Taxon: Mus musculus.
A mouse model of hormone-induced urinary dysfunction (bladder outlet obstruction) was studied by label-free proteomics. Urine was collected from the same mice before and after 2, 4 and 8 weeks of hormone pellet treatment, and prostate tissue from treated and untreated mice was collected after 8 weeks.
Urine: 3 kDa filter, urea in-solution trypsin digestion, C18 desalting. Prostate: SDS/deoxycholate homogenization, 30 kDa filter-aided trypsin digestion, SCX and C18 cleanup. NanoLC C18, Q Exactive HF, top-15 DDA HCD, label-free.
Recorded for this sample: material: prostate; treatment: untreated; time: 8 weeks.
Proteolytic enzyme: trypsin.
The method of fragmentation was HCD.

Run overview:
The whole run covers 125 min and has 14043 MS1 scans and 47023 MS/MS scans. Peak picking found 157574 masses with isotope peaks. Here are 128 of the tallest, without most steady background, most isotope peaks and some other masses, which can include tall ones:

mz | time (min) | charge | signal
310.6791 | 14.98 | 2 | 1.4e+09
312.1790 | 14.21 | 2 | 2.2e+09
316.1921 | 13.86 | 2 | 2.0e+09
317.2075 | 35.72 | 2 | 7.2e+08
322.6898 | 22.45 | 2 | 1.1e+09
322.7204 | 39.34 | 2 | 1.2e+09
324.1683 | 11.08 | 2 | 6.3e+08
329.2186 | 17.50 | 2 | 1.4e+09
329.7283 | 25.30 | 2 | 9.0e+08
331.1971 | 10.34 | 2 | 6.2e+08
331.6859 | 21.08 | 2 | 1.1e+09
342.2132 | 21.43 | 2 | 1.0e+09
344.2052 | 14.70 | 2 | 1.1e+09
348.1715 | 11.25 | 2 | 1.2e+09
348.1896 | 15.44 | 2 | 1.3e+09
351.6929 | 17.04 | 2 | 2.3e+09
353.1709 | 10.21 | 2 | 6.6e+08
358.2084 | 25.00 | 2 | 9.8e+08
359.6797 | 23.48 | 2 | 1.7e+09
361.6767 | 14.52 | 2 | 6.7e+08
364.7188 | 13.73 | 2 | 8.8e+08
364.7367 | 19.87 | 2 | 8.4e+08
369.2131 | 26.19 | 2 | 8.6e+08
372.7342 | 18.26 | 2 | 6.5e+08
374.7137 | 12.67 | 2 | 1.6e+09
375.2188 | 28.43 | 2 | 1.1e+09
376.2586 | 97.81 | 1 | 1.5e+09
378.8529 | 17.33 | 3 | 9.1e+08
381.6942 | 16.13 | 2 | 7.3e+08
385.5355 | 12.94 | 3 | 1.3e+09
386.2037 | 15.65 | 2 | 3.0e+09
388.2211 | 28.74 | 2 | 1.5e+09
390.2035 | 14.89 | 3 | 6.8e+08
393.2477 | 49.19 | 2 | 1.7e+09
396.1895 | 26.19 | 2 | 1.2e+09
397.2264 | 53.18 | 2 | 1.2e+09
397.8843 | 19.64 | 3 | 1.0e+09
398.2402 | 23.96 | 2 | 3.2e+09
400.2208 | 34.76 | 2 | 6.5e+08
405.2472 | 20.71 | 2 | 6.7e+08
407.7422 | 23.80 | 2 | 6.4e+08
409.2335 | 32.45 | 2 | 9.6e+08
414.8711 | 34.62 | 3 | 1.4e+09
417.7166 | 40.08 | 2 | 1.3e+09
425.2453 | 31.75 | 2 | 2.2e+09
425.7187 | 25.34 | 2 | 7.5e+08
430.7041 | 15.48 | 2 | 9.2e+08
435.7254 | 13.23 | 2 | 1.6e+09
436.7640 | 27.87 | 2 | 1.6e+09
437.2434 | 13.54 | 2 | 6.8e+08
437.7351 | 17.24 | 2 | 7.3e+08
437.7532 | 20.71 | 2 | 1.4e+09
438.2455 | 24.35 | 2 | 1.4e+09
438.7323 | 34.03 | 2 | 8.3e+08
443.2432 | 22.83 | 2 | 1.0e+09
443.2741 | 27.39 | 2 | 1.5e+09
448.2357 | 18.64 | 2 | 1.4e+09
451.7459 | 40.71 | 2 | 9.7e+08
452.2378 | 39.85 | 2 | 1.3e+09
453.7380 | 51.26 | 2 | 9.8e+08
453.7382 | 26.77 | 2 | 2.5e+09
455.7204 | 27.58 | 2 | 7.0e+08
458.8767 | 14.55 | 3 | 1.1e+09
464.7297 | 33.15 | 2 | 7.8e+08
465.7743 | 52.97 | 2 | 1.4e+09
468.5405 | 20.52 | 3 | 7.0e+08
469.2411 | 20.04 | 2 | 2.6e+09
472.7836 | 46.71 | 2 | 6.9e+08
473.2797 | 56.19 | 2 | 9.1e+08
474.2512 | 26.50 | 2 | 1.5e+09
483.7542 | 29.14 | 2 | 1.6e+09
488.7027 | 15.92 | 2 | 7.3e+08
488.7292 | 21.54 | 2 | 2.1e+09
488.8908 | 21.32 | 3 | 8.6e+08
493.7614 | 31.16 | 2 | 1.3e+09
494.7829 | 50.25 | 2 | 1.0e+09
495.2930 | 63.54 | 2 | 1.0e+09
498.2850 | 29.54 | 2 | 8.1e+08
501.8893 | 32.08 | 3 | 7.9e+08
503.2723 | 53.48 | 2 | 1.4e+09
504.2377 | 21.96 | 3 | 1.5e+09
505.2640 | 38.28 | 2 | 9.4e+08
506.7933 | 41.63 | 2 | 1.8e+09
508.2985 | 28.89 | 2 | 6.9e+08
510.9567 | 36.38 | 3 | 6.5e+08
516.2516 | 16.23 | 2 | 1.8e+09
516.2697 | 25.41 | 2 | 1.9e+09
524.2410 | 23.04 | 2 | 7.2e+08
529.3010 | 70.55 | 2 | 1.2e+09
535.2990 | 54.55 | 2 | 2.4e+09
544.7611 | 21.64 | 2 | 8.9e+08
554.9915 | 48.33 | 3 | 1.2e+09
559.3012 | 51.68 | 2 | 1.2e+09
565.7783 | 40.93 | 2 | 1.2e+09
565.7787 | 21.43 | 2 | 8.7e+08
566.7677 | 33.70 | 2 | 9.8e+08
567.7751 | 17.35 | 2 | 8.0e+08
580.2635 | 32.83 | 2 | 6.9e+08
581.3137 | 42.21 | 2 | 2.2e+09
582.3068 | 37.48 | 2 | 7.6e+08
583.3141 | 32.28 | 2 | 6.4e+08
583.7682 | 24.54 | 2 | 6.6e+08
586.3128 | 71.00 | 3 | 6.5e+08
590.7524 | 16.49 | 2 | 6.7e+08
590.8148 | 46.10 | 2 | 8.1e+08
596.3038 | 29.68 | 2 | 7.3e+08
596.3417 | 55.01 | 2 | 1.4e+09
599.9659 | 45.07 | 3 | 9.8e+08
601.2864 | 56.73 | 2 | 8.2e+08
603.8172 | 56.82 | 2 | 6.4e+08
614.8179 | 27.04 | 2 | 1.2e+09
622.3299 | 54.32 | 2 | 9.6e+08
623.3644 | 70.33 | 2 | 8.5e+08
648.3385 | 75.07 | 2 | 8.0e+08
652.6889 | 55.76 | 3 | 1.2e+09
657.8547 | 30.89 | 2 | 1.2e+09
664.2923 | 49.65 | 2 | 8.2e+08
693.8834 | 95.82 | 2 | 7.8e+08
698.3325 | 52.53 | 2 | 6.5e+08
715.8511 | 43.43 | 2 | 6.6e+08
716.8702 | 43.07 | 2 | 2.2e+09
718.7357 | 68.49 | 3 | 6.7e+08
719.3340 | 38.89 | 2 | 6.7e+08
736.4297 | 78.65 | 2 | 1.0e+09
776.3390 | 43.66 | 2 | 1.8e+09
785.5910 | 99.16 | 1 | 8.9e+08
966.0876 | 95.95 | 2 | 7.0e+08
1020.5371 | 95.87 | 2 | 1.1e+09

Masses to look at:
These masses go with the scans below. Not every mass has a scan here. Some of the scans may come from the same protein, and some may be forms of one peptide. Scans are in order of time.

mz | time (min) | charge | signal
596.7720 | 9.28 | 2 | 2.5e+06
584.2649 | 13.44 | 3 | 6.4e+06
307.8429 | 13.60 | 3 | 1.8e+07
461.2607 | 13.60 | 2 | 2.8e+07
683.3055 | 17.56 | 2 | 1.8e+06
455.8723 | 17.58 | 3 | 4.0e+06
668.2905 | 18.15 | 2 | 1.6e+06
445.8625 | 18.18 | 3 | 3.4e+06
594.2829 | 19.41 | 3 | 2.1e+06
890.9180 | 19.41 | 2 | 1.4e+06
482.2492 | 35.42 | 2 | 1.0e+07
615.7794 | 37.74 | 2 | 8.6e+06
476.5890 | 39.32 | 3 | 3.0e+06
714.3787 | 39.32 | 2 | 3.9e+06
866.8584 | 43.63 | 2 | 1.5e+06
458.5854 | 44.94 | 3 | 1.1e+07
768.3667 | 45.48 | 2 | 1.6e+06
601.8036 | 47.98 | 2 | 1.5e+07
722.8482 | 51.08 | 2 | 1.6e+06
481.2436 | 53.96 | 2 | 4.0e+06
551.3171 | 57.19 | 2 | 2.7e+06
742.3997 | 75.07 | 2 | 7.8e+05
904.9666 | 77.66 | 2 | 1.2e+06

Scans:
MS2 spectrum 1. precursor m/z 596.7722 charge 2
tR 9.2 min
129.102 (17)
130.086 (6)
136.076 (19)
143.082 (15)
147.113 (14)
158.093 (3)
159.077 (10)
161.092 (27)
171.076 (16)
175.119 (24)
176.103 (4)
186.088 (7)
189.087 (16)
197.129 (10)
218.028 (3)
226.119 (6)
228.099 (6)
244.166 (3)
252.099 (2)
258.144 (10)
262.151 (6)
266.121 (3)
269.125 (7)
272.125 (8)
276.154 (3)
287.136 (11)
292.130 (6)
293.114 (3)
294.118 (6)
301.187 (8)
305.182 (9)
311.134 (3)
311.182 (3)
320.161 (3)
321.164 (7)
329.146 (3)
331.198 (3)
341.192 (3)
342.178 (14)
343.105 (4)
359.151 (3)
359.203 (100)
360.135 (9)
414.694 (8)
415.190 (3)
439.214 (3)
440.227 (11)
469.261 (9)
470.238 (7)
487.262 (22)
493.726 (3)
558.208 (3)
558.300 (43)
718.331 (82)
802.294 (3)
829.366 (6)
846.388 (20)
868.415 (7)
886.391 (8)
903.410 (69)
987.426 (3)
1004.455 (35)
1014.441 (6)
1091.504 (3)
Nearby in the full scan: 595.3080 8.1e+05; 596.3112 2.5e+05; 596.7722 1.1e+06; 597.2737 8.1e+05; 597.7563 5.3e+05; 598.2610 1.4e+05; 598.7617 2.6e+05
Peptide: TSTGQC[Carbamidomethyl]AQPSR (confident)
Protein: Urokinase-type plasminogen activator (Plau, P06869)
Peak identities:
359.203	y3
718.331	y6
903.410	y8
558.300	y5
1004.455	y9
161.092	a2
175.119	y1
487.262	y4
846.388	y7
171.076	b2-H2O
189.087	b2
342.178	y3-NH3
287.136	internal-TGQ
159.077	internal-TG
360.135	internal-QC[Carbamidomethyl]A
886.391	y8-NH3
414.694	y7-H2O(2+)
272.125	b3-H2O
186.088	internal-GQ
470.238	y4-NH3
269.125	internal-TGQ-H2O
829.366	y7-NH3
226.119	internal-QP
262.151	y2
158.093	y1-NH3
329.146	b4-H2O
341.192	y3-H2O
987.426	y9-NH3
493.726	y9-H2O(2+)

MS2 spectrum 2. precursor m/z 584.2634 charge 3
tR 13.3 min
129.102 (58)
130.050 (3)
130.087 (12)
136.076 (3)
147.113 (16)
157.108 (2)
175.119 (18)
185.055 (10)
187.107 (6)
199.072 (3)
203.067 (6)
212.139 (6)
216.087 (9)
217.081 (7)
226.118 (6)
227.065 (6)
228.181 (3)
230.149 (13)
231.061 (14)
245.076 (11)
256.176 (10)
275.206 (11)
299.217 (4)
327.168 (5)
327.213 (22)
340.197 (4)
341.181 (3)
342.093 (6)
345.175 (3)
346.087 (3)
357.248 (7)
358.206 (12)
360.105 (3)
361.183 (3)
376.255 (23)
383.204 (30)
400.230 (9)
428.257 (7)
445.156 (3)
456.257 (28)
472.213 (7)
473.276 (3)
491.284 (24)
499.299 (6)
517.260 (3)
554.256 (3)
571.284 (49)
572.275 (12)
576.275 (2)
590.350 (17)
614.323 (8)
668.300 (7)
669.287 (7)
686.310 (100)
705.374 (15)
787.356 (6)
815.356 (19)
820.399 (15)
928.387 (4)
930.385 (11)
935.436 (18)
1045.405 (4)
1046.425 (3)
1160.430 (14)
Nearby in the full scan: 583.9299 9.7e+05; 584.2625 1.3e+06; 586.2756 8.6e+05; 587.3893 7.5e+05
Peptide: not identified

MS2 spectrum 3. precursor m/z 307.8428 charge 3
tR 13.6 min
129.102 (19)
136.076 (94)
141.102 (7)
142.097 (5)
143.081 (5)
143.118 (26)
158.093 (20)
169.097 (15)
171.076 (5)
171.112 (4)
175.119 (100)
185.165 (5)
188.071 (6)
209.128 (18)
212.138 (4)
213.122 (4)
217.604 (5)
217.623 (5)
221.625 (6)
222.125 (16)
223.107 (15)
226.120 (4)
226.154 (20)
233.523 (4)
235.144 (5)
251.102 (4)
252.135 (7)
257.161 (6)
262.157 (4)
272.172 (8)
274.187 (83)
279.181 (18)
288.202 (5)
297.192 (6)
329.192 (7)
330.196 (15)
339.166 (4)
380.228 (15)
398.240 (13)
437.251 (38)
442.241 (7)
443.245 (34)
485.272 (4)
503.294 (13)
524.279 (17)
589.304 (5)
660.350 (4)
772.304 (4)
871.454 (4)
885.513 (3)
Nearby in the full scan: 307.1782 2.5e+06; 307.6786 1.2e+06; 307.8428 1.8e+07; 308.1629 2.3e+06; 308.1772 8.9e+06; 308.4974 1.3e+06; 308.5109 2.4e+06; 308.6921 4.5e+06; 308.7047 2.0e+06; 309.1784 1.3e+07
Peptide: KPATSYVR (confident)
Protein: Large ribosomal subunit protein eL28 (Rpl28, P41105)
Peak identities:
175.119	y1
136.076	imm(Y)
274.187	y2
437.251	y3
226.154	b2
158.093	y1-NH3
279.181	b3-H2O
209.128	b2-NH3
524.279	y4
169.097	internal-PA
380.228	b4-H2O
223.107	internal-SY-CO
398.240	b4
141.102	internal-PA-CO
257.161	y2-NH3
297.192	b3
251.102	internal-SY
485.272	b5

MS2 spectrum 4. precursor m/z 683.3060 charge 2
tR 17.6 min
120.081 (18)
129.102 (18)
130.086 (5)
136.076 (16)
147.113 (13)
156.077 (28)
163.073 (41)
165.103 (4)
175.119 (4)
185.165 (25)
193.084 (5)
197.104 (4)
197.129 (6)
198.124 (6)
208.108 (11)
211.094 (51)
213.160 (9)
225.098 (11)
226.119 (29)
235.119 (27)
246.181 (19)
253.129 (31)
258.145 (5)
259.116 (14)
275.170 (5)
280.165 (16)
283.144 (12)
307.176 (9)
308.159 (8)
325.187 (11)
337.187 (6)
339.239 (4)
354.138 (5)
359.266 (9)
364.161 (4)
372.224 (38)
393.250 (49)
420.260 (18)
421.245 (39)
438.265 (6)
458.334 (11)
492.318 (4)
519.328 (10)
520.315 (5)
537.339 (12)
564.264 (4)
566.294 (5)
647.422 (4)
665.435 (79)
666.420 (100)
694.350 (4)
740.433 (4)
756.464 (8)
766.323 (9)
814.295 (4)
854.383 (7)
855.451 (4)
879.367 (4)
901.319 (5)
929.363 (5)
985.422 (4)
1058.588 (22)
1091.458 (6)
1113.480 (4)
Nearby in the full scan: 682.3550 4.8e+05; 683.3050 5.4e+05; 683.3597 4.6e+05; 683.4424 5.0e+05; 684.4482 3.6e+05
Peptide: LVSHEQC[Carbamidomethyl]MQPH (fairly confident)
Protein: Urokinase-type plasminogen activator (Plau, P06869)
Peak identities:
253.129	y2
156.077	y1
235.119	y2-H2O
185.165	a2
213.160	b2
854.383	b7
929.363	y7
566.294	b5
1113.480	b9
364.161	y3-NH3
985.422	b8
694.350	b6

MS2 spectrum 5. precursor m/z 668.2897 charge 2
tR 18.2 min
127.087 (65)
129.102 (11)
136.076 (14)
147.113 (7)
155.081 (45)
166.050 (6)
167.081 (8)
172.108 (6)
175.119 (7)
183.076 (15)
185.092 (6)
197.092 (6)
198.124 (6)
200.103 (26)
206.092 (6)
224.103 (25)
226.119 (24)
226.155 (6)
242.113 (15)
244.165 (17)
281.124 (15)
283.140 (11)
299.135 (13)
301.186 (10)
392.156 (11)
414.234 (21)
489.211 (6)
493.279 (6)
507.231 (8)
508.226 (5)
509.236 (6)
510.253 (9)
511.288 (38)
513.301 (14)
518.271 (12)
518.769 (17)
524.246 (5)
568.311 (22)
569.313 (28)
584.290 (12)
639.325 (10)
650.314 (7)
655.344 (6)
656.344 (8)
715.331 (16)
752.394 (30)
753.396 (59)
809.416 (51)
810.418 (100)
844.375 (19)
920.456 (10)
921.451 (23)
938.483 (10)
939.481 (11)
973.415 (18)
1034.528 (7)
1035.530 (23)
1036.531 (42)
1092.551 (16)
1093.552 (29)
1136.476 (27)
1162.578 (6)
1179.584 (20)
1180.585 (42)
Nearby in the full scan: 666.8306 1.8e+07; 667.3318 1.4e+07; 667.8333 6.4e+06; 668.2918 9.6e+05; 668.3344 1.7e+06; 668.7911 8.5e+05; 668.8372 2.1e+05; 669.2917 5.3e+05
Peptide: AQYEEMANHSR (fairly confident)
Protein: Keratin, type II cytoskeletal 7 (Krt7, Q9DCV7) (or a close relative)
Peak identities:
1136.476	y9
200.103	b2
844.375	y7
973.415	y8
715.331	y6
183.076	b2-NH3
136.076	imm(Y)
584.290	y5
175.119	y1
172.108	a2

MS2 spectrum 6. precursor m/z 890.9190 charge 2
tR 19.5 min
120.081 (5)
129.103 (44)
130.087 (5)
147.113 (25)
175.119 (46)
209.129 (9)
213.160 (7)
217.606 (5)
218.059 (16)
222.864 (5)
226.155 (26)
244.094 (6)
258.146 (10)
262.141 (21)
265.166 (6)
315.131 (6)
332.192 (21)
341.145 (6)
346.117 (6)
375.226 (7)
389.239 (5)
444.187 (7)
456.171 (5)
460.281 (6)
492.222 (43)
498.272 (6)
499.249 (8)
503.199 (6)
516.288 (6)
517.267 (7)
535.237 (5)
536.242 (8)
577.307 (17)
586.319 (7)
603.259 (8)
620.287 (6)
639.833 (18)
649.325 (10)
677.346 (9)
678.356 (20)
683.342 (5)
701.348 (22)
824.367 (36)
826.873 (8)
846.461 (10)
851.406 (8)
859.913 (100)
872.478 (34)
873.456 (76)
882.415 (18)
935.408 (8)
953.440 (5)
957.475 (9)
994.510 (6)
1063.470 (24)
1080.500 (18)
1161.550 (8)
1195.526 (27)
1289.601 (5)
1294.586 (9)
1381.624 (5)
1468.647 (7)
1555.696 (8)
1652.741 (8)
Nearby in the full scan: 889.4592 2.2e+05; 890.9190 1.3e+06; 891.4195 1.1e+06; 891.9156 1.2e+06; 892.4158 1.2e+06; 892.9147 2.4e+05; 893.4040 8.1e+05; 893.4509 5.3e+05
Peptide: KPSSSVDQQGFQC[Carbamidomethyl]GQK (confident)
Protein: Urokinase-type plasminogen activator (Plau, P06869)
Peak identities:
129.103	y1-H2O
492.222	y4
824.367	y7
1195.526	y10
226.155	b2
147.113	y1
1063.470	y9-NH3
701.348	b7
332.192	y3
882.415	prec-NH3(2+)
1080.500	y9
218.059	internal-C[Carbamidomethyl]G
258.146	y2-NH3
1294.586	y11
957.475	b9
209.129	b2-NH3
1652.741	y15
826.873	y15(2+)
1161.550	b11
603.259	y5-NH3
1555.696	y14
935.408	y8-NH3
586.319	b6
1468.647	y13
620.287	y5
346.117	internal-QC[Carbamidomethyl]G
244.094	internal-DQ
120.081	imm(F)
1381.624	y12
683.342	b7-H2O
1289.601	b12
130.087	y1-NH3

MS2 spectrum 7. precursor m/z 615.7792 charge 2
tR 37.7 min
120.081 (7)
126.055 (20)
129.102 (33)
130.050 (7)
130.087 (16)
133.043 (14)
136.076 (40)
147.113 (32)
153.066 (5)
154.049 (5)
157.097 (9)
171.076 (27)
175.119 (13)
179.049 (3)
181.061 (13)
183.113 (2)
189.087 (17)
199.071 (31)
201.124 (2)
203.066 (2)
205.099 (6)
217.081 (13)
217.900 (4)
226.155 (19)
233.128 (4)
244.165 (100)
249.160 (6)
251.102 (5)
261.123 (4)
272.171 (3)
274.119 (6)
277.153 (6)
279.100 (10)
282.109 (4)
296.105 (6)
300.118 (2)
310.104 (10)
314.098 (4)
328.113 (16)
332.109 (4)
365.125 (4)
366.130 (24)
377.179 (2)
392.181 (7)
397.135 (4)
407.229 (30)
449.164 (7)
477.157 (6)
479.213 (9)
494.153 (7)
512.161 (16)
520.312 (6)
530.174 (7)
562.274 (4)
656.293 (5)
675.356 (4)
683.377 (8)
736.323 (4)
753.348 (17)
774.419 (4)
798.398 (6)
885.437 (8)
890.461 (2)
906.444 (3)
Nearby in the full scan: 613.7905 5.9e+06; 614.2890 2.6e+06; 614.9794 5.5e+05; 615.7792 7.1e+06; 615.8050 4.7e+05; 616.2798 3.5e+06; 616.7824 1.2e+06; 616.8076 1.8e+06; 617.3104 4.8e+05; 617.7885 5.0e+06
Peptide: ESESDYLYPK (confident)
Protein: Urokinase-type plasminogen activator (Plau, P06869)
Peak identities:
244.165	y2
136.076	imm(Y)
129.102	y1-H2O
147.113	y1
199.071	b2-H2O
407.229	y3
366.130	internal-SDY
226.155	y2-H2O
189.087	a2
328.113	b3-H2O
130.087	y1-NH3
217.081	b2
279.100	internal-DY
479.213	internal-SDYL
683.377	y5
885.437	y7
530.174	b5-H2O
392.181	internal-DYL
277.153	internal-YL
520.312	y4
249.160	internal-YL-CO
798.398	y6
251.102	internal-DY-CO
261.123	internal-YP
233.128	internal-YP-CO
314.098	internal-ESD-H2O
332.109	internal-ESD
203.066	internal-SD

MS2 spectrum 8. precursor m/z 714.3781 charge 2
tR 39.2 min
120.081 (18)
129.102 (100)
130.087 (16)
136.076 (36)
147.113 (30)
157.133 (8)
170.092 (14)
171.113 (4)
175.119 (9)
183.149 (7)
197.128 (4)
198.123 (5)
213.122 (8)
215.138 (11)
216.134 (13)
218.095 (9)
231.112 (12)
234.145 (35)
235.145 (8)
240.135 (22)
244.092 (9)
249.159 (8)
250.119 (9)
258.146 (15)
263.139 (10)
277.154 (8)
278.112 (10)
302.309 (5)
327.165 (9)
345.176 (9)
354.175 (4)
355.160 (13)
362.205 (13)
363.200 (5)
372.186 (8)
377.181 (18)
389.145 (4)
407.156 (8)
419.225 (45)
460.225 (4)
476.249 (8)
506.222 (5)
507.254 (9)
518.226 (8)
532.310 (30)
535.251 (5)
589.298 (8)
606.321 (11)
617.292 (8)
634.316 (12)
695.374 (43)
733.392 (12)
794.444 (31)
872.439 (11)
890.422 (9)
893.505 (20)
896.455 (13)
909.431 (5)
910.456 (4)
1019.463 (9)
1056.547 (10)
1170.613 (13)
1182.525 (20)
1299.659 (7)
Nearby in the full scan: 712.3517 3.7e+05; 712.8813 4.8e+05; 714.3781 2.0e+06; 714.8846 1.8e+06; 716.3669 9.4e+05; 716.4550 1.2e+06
Peptide: KENYVVYLGQSK (confident)
Protein: Urokinase-type plasminogen activator (Plau, P06869)
Peak identities:
129.102	y1-H2O
419.225	y4
695.374	y6
136.076	imm(Y)
234.145	y2
794.444	y7
532.310	y5
147.113	y1
240.135	b2-H2O
893.505	y8
377.181	internal-NYV
130.087	y1-NH3
258.146	b2
896.455	b7
1170.613	y10
362.205	y3
216.134	y2-H2O
355.160	b3-NH3
634.316	b5
733.392	b6
606.321	a5
263.139	internal-YV
278.112	internal-NY
345.176	y3-NH3
244.092	internal-EN
250.119	internal-NY-CO
507.254	a4
518.226	b4-NH3
277.154	internal-YL
407.156	internal-ENY
476.249	internal-NYVV
617.292	b5-NH3
589.298	b10-NH3(2+)
372.186	b3
249.159	internal-YL-CO
235.145	internal-YV-CO
1299.659	y11
535.251	b4
506.222	internal-ENYV
354.175	b3-H2O
389.145	internal-ENY-H2O
171.113	internal-LG

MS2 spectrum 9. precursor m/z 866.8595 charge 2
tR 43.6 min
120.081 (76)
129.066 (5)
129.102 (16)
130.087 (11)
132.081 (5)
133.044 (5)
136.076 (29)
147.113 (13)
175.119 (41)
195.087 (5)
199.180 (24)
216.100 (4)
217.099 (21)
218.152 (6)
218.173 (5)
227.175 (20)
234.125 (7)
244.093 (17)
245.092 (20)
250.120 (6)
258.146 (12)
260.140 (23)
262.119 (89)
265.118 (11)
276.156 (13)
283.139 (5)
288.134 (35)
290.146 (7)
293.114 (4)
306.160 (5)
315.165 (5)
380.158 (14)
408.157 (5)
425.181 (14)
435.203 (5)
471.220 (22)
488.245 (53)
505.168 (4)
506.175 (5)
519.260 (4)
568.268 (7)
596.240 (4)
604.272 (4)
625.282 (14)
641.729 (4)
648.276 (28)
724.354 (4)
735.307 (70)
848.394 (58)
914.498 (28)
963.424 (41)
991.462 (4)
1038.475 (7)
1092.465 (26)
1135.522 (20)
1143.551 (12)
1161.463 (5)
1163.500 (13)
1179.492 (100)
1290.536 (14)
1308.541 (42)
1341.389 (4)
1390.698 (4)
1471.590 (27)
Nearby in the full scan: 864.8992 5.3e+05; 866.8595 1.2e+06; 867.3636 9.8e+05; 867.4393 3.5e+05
Peptide: FNYESEDISC[Carbamidomethyl]PSER (confident)
Protein: Anoctamin-6 (Ano6, Q6P9J9)
Peak identities:
1179.492	y10
262.119	b2
120.081	imm(F)
735.307	y6
848.394	y7
488.245	y4
1308.541	y11
175.119	y1
963.424	y8
136.076	imm(Y)
648.276	y5
1471.590	y12
1092.465	y9
471.220	y4-NH3
245.092	b2-NH3
1290.536	y11-H2O
425.181	b3
265.118	internal-YE-CO
234.125	a2
133.044	imm(C(cam))
408.157	b3-NH3
293.114	internal-YE

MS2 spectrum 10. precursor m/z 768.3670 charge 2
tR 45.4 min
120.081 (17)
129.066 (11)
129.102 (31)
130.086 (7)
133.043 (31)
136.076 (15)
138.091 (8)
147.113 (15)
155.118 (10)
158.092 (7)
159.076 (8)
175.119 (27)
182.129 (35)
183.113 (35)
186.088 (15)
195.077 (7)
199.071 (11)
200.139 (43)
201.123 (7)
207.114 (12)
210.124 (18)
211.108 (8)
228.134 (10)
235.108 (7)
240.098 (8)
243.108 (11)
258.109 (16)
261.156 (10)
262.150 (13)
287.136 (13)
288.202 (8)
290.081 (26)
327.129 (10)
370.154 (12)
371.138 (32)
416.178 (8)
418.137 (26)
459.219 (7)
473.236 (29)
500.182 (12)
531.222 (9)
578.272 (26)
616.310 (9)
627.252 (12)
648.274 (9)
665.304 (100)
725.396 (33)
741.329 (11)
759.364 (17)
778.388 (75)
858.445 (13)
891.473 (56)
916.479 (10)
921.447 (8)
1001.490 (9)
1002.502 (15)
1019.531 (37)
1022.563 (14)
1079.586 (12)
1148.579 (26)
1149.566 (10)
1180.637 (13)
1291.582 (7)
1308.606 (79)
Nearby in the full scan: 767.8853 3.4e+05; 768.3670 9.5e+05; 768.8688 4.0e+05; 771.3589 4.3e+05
Peptide: QVC[Carbamidomethyl]EQLISGQMSR (confident)
Protein: Collagen alpha-1(XII) chain (Col12a1, Q60847)
Peak identities:
665.304	y6
1308.606	y11
778.388	y7
891.473	y8
200.139	a2
1019.531	y9
183.113	internal-IS-H2O
371.138	b3-NH3
133.043	imm(C(cam))
175.119	y1
578.272	y5
290.081	internal-C[Carbamidomethyl]E
418.137	internal-C[Carbamidomethyl]EQ
1148.579	y10
210.124	b2-H2O
759.364	prec-H2O(2+)
258.109	internal-EQ
1002.502	y9-NH3
186.088	internal-GQ
262.150	y2
627.252	b5-H2O
500.182	b4-NH3
370.154	b3-H2O
741.329	b6-NH3
228.134	b2
648.274	y6-NH3
531.222	internal-C[Carbamidomethyl]EQL
211.108	b2-NH3
240.098	internal-EQ-H2O
158.092	y1-NH3
1291.582	y11-NH3
201.123	internal-IS

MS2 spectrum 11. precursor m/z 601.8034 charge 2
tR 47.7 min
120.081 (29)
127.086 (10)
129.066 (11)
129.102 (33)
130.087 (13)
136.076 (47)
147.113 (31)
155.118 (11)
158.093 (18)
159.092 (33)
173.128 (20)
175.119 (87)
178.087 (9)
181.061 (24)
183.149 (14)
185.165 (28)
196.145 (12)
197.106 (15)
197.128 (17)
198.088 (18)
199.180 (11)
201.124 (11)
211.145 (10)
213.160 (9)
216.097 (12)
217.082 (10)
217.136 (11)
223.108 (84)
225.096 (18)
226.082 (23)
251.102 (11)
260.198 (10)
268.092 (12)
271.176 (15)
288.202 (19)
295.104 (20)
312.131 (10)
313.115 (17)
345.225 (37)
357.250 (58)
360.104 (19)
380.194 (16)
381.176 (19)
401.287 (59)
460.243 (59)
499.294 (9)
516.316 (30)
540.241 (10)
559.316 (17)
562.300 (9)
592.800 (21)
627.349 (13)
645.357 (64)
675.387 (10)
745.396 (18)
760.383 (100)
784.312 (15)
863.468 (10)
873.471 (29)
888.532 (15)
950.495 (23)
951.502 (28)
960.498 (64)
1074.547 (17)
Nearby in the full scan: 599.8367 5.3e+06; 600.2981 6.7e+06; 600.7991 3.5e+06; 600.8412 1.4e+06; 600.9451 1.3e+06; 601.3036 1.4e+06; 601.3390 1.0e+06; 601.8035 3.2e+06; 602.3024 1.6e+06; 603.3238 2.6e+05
Peptide: QNSLDEDLIR (confident)
Protein: Ubiquitin-like modifier-activating enzyme 1 (Uba1, Q02053)
Peak identities:
760.383	y6
175.119	y1
645.357	y5
960.498	y8
401.287	y3
516.316	y4
873.471	y7
226.082	b2-NH3
592.800	prec-H2O(2+)
173.128	internal-SL-CO
360.104	internal-DED
288.202	y2
225.096	b2-H2O
158.093	y1-NH3
1074.547	y9
313.115	b3-NH3
271.176	y2-NH3
784.312	b7-H2O
627.349	y5-H2O
201.124	internal-SL
312.131	b3-H2O
540.241	b5-H2O
499.294	y4-NH3

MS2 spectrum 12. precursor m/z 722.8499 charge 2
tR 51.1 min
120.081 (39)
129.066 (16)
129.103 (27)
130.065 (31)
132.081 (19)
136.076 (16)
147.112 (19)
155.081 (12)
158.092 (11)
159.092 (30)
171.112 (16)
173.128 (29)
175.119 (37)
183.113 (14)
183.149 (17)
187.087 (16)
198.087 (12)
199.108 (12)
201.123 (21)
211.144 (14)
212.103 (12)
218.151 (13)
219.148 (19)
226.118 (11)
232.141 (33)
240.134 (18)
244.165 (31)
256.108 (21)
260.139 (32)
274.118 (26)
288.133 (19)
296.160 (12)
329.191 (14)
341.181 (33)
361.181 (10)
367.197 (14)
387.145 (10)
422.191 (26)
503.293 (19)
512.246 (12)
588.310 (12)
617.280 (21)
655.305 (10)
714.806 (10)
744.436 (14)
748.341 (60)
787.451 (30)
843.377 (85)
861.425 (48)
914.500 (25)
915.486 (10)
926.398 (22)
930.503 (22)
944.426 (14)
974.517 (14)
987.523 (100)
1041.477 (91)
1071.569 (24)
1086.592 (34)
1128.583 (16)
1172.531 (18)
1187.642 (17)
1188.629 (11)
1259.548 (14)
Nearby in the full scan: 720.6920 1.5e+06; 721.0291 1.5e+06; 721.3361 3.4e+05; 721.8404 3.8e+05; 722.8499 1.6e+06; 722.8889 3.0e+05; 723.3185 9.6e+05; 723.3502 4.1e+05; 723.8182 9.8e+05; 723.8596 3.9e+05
Peptide: GDSGGPLIC[Carbamidomethyl]NIEGR (confident)
Protein: Urokinase-type plasminogen activator (Plau, P06869)
Peak identities:
748.341	y6
861.425	y7
175.119	y1
232.141	y2
1071.569	y9
1128.583	y10
974.517	y8
588.310	y5
158.092	y1-NH3
361.181	y3

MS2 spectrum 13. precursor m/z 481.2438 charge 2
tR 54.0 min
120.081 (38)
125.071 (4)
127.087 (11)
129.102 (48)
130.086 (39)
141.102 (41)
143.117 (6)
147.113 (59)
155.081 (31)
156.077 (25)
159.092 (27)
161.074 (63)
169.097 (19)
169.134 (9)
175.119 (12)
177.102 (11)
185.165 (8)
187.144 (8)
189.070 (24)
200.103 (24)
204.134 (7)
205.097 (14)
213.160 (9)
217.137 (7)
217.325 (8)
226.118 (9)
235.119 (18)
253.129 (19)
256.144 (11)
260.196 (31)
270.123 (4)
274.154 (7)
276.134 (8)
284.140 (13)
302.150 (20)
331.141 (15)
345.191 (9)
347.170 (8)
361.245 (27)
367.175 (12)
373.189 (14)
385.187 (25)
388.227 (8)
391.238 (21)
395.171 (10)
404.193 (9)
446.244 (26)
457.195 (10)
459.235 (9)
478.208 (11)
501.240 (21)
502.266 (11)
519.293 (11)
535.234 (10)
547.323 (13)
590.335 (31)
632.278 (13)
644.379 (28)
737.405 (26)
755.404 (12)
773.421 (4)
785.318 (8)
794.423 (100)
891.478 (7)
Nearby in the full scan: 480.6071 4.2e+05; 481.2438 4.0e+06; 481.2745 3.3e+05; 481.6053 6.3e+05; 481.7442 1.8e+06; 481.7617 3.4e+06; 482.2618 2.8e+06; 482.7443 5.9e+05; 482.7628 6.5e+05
Peptide: GMEPWTLK (confident)
Protein: Electron transfer flavoprotein-ubiquinone oxidoreductase, mitochondrial (Etfdh, Q921G7)
Peak identities:
161.074	a2
147.113	y1
129.102	y1-H2O
130.086	y1-NH3
260.196	y2
644.379	y5
361.245	y3
159.092	imm(W)
385.187	internal-PWT
189.070	b2
547.323	y4
755.404	y6-H2O
367.175	internal-PWT-H2O
773.421	y6

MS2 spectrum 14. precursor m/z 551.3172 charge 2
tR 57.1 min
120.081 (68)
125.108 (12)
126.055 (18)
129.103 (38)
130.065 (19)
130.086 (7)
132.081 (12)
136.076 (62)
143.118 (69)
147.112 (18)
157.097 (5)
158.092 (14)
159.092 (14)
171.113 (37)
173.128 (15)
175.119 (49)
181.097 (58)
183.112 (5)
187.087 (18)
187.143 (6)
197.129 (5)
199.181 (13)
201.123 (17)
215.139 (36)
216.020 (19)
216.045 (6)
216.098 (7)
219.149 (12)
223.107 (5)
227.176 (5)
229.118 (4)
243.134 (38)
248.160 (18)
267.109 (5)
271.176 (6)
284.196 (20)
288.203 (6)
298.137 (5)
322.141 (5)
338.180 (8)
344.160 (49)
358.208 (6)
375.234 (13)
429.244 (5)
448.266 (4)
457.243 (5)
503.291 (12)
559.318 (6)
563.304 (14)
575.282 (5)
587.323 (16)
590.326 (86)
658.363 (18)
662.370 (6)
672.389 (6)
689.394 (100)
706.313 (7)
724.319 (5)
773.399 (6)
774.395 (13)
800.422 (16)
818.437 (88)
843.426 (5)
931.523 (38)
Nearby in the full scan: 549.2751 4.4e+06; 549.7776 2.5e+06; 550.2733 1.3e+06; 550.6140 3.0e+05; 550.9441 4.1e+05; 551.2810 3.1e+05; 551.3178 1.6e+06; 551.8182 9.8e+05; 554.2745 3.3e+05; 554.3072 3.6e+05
Peptide: GLLEVSQSLR (confident)
Protein: Tax1-binding protein 1 homolog (Tax1bp1, Q3UKC1)
Peak identities:
689.394	y6
818.437	y7
590.326	y5
143.118	a2
175.119	y1
243.134	internal-LE
931.523	y8
171.113	b2
215.139	internal-LE-CO
284.196	b3
201.123	internal-SL
800.422	y7-H2O
173.128	internal-SL-CO
158.092	y1-NH3
199.181	internal-LL-CO
375.234	y3
503.291	y4
216.098	internal-SQ
288.203	y2
358.208	y3-NH3
271.176	y2-NH3
183.112	internal-SL-H2O
227.176	internal-LL
229.118	internal-EV

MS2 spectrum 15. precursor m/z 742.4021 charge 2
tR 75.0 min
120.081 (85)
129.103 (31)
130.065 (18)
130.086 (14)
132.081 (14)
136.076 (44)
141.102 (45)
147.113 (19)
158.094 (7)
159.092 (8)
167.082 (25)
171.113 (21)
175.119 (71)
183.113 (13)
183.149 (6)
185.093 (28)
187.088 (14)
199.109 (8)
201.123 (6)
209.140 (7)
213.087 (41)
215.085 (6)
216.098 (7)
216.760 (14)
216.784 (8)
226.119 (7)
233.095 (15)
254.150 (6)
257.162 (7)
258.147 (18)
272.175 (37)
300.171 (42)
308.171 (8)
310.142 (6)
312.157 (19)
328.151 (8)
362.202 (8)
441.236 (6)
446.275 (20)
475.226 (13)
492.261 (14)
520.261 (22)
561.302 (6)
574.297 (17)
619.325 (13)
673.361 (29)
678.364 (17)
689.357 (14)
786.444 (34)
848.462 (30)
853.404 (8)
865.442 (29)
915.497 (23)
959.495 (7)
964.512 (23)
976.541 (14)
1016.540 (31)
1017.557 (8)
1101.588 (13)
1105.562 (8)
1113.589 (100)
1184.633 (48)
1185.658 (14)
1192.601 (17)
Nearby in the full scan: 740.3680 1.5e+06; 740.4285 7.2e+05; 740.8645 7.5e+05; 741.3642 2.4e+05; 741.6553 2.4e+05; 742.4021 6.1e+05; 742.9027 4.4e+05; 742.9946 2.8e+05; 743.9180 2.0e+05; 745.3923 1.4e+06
Peptide: LWAPTELVVNGER (confident)
Protein: Predicted gene 45808 (Gm45808, A0A1B0GSH8)
Peak identities:
1113.589	y10
175.119	y1
1184.633	y11
300.171	b2
272.175	a2
786.444	y7
1016.540	y9
673.361	y6
915.497	y8
574.297	y5
475.226	y4
328.151	internal-PTE
159.092	imm(W)
158.094	y1-NH3
441.236	internal-PTEL
310.142	internal-PTE-H2O

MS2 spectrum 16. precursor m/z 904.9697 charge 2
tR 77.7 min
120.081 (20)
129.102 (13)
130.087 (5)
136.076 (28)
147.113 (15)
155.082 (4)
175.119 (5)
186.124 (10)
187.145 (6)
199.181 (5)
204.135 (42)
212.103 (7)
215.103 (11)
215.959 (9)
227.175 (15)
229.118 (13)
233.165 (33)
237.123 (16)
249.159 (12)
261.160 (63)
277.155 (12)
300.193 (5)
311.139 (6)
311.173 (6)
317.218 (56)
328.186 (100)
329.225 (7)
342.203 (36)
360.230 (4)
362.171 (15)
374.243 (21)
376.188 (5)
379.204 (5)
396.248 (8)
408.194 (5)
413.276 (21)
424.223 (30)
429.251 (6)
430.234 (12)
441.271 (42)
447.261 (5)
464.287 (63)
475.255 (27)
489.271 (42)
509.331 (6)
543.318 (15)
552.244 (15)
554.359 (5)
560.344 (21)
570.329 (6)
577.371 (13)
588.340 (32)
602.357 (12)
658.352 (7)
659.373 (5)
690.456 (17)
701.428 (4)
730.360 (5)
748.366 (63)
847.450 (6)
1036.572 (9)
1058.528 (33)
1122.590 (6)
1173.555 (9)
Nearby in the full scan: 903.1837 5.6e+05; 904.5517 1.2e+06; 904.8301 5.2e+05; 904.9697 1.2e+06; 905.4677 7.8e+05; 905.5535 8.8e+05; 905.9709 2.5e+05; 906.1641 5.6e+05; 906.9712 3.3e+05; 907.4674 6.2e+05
Peptide: LFYLVDPNVPVGSC[Carbamidomethyl]TK (confident)
Protein: Suppressor of tumorigenicity 14 protein homolog (St14, P56677)
Peak identities:
328.186	internal-LVD
261.160	b2
748.366	y7
1058.528	y10
233.165	a2
424.223	b3
136.076	imm(Y)
120.081	imm(F)
552.244	y5
147.113	y1
129.102	y1-H2O
1173.555	y11
311.173	internal-PNV
130.087	y1-NH3
408.194	y3
730.360	y7-H2O

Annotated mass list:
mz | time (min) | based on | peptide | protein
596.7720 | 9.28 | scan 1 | TSTGQC[Carbamidomethyl]AQPSR | Plau
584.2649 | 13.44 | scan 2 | unassigned | -
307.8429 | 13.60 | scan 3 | KPATSYVR | Rpl28
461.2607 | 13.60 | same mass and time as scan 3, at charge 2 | KPATSYVR | Rpl28
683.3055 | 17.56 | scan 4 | LVSHEQC[Carbamidomethyl]MQPH | Plau
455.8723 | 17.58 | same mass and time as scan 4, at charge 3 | LVSHEQC[Carbamidomethyl]MQPH | Plau
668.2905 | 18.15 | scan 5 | AQYEEMANHSR | Krt7 (or a close relative)
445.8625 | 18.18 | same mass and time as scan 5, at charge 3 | AQYEEMANHSR | Krt7 (or a close relative)
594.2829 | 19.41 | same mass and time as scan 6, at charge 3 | KPSSSVDQQGFQC[Carbamidomethyl]GQK | Plau
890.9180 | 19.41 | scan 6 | KPSSSVDQQGFQC[Carbamidomethyl]GQK | Plau
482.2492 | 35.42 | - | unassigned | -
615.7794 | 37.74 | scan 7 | ESESDYLYPK | Plau
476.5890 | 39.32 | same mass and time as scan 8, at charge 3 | KENYVVYLGQSK | Plau
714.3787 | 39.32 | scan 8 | KENYVVYLGQSK | Plau
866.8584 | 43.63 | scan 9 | FNYESEDISC[Carbamidomethyl]PSER | Ano6
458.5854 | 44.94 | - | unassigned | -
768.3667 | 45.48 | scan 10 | QVC[Carbamidomethyl]EQLISGQMSR | Col12a1
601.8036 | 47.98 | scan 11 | QNSLDEDLIR | Uba1
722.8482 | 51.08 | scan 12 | GDSGGPLIC[Carbamidomethyl]NIEGR | Plau
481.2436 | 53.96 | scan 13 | GMEPWTLK | Etfdh
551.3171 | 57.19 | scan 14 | GLLEVSQSLR | Tax1bp1
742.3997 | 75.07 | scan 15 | LWAPTELVVNGER | Predicted gene 45808 (A0A1B0GSH8)
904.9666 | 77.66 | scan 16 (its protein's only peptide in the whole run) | LFYLVDPNVPVGSC[Carbamidomethyl]TK | St14 (rests on one peptide)

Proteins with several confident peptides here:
- Scans 1, 4, 6, 7, 8 and 12: 6 peptides of Urokinase-type plasminogen activator (Plau, P06869). These scans cover residues 157-172, 234-245, 285-295, 323-332, 341-351 and 376-389 of its 433 residues.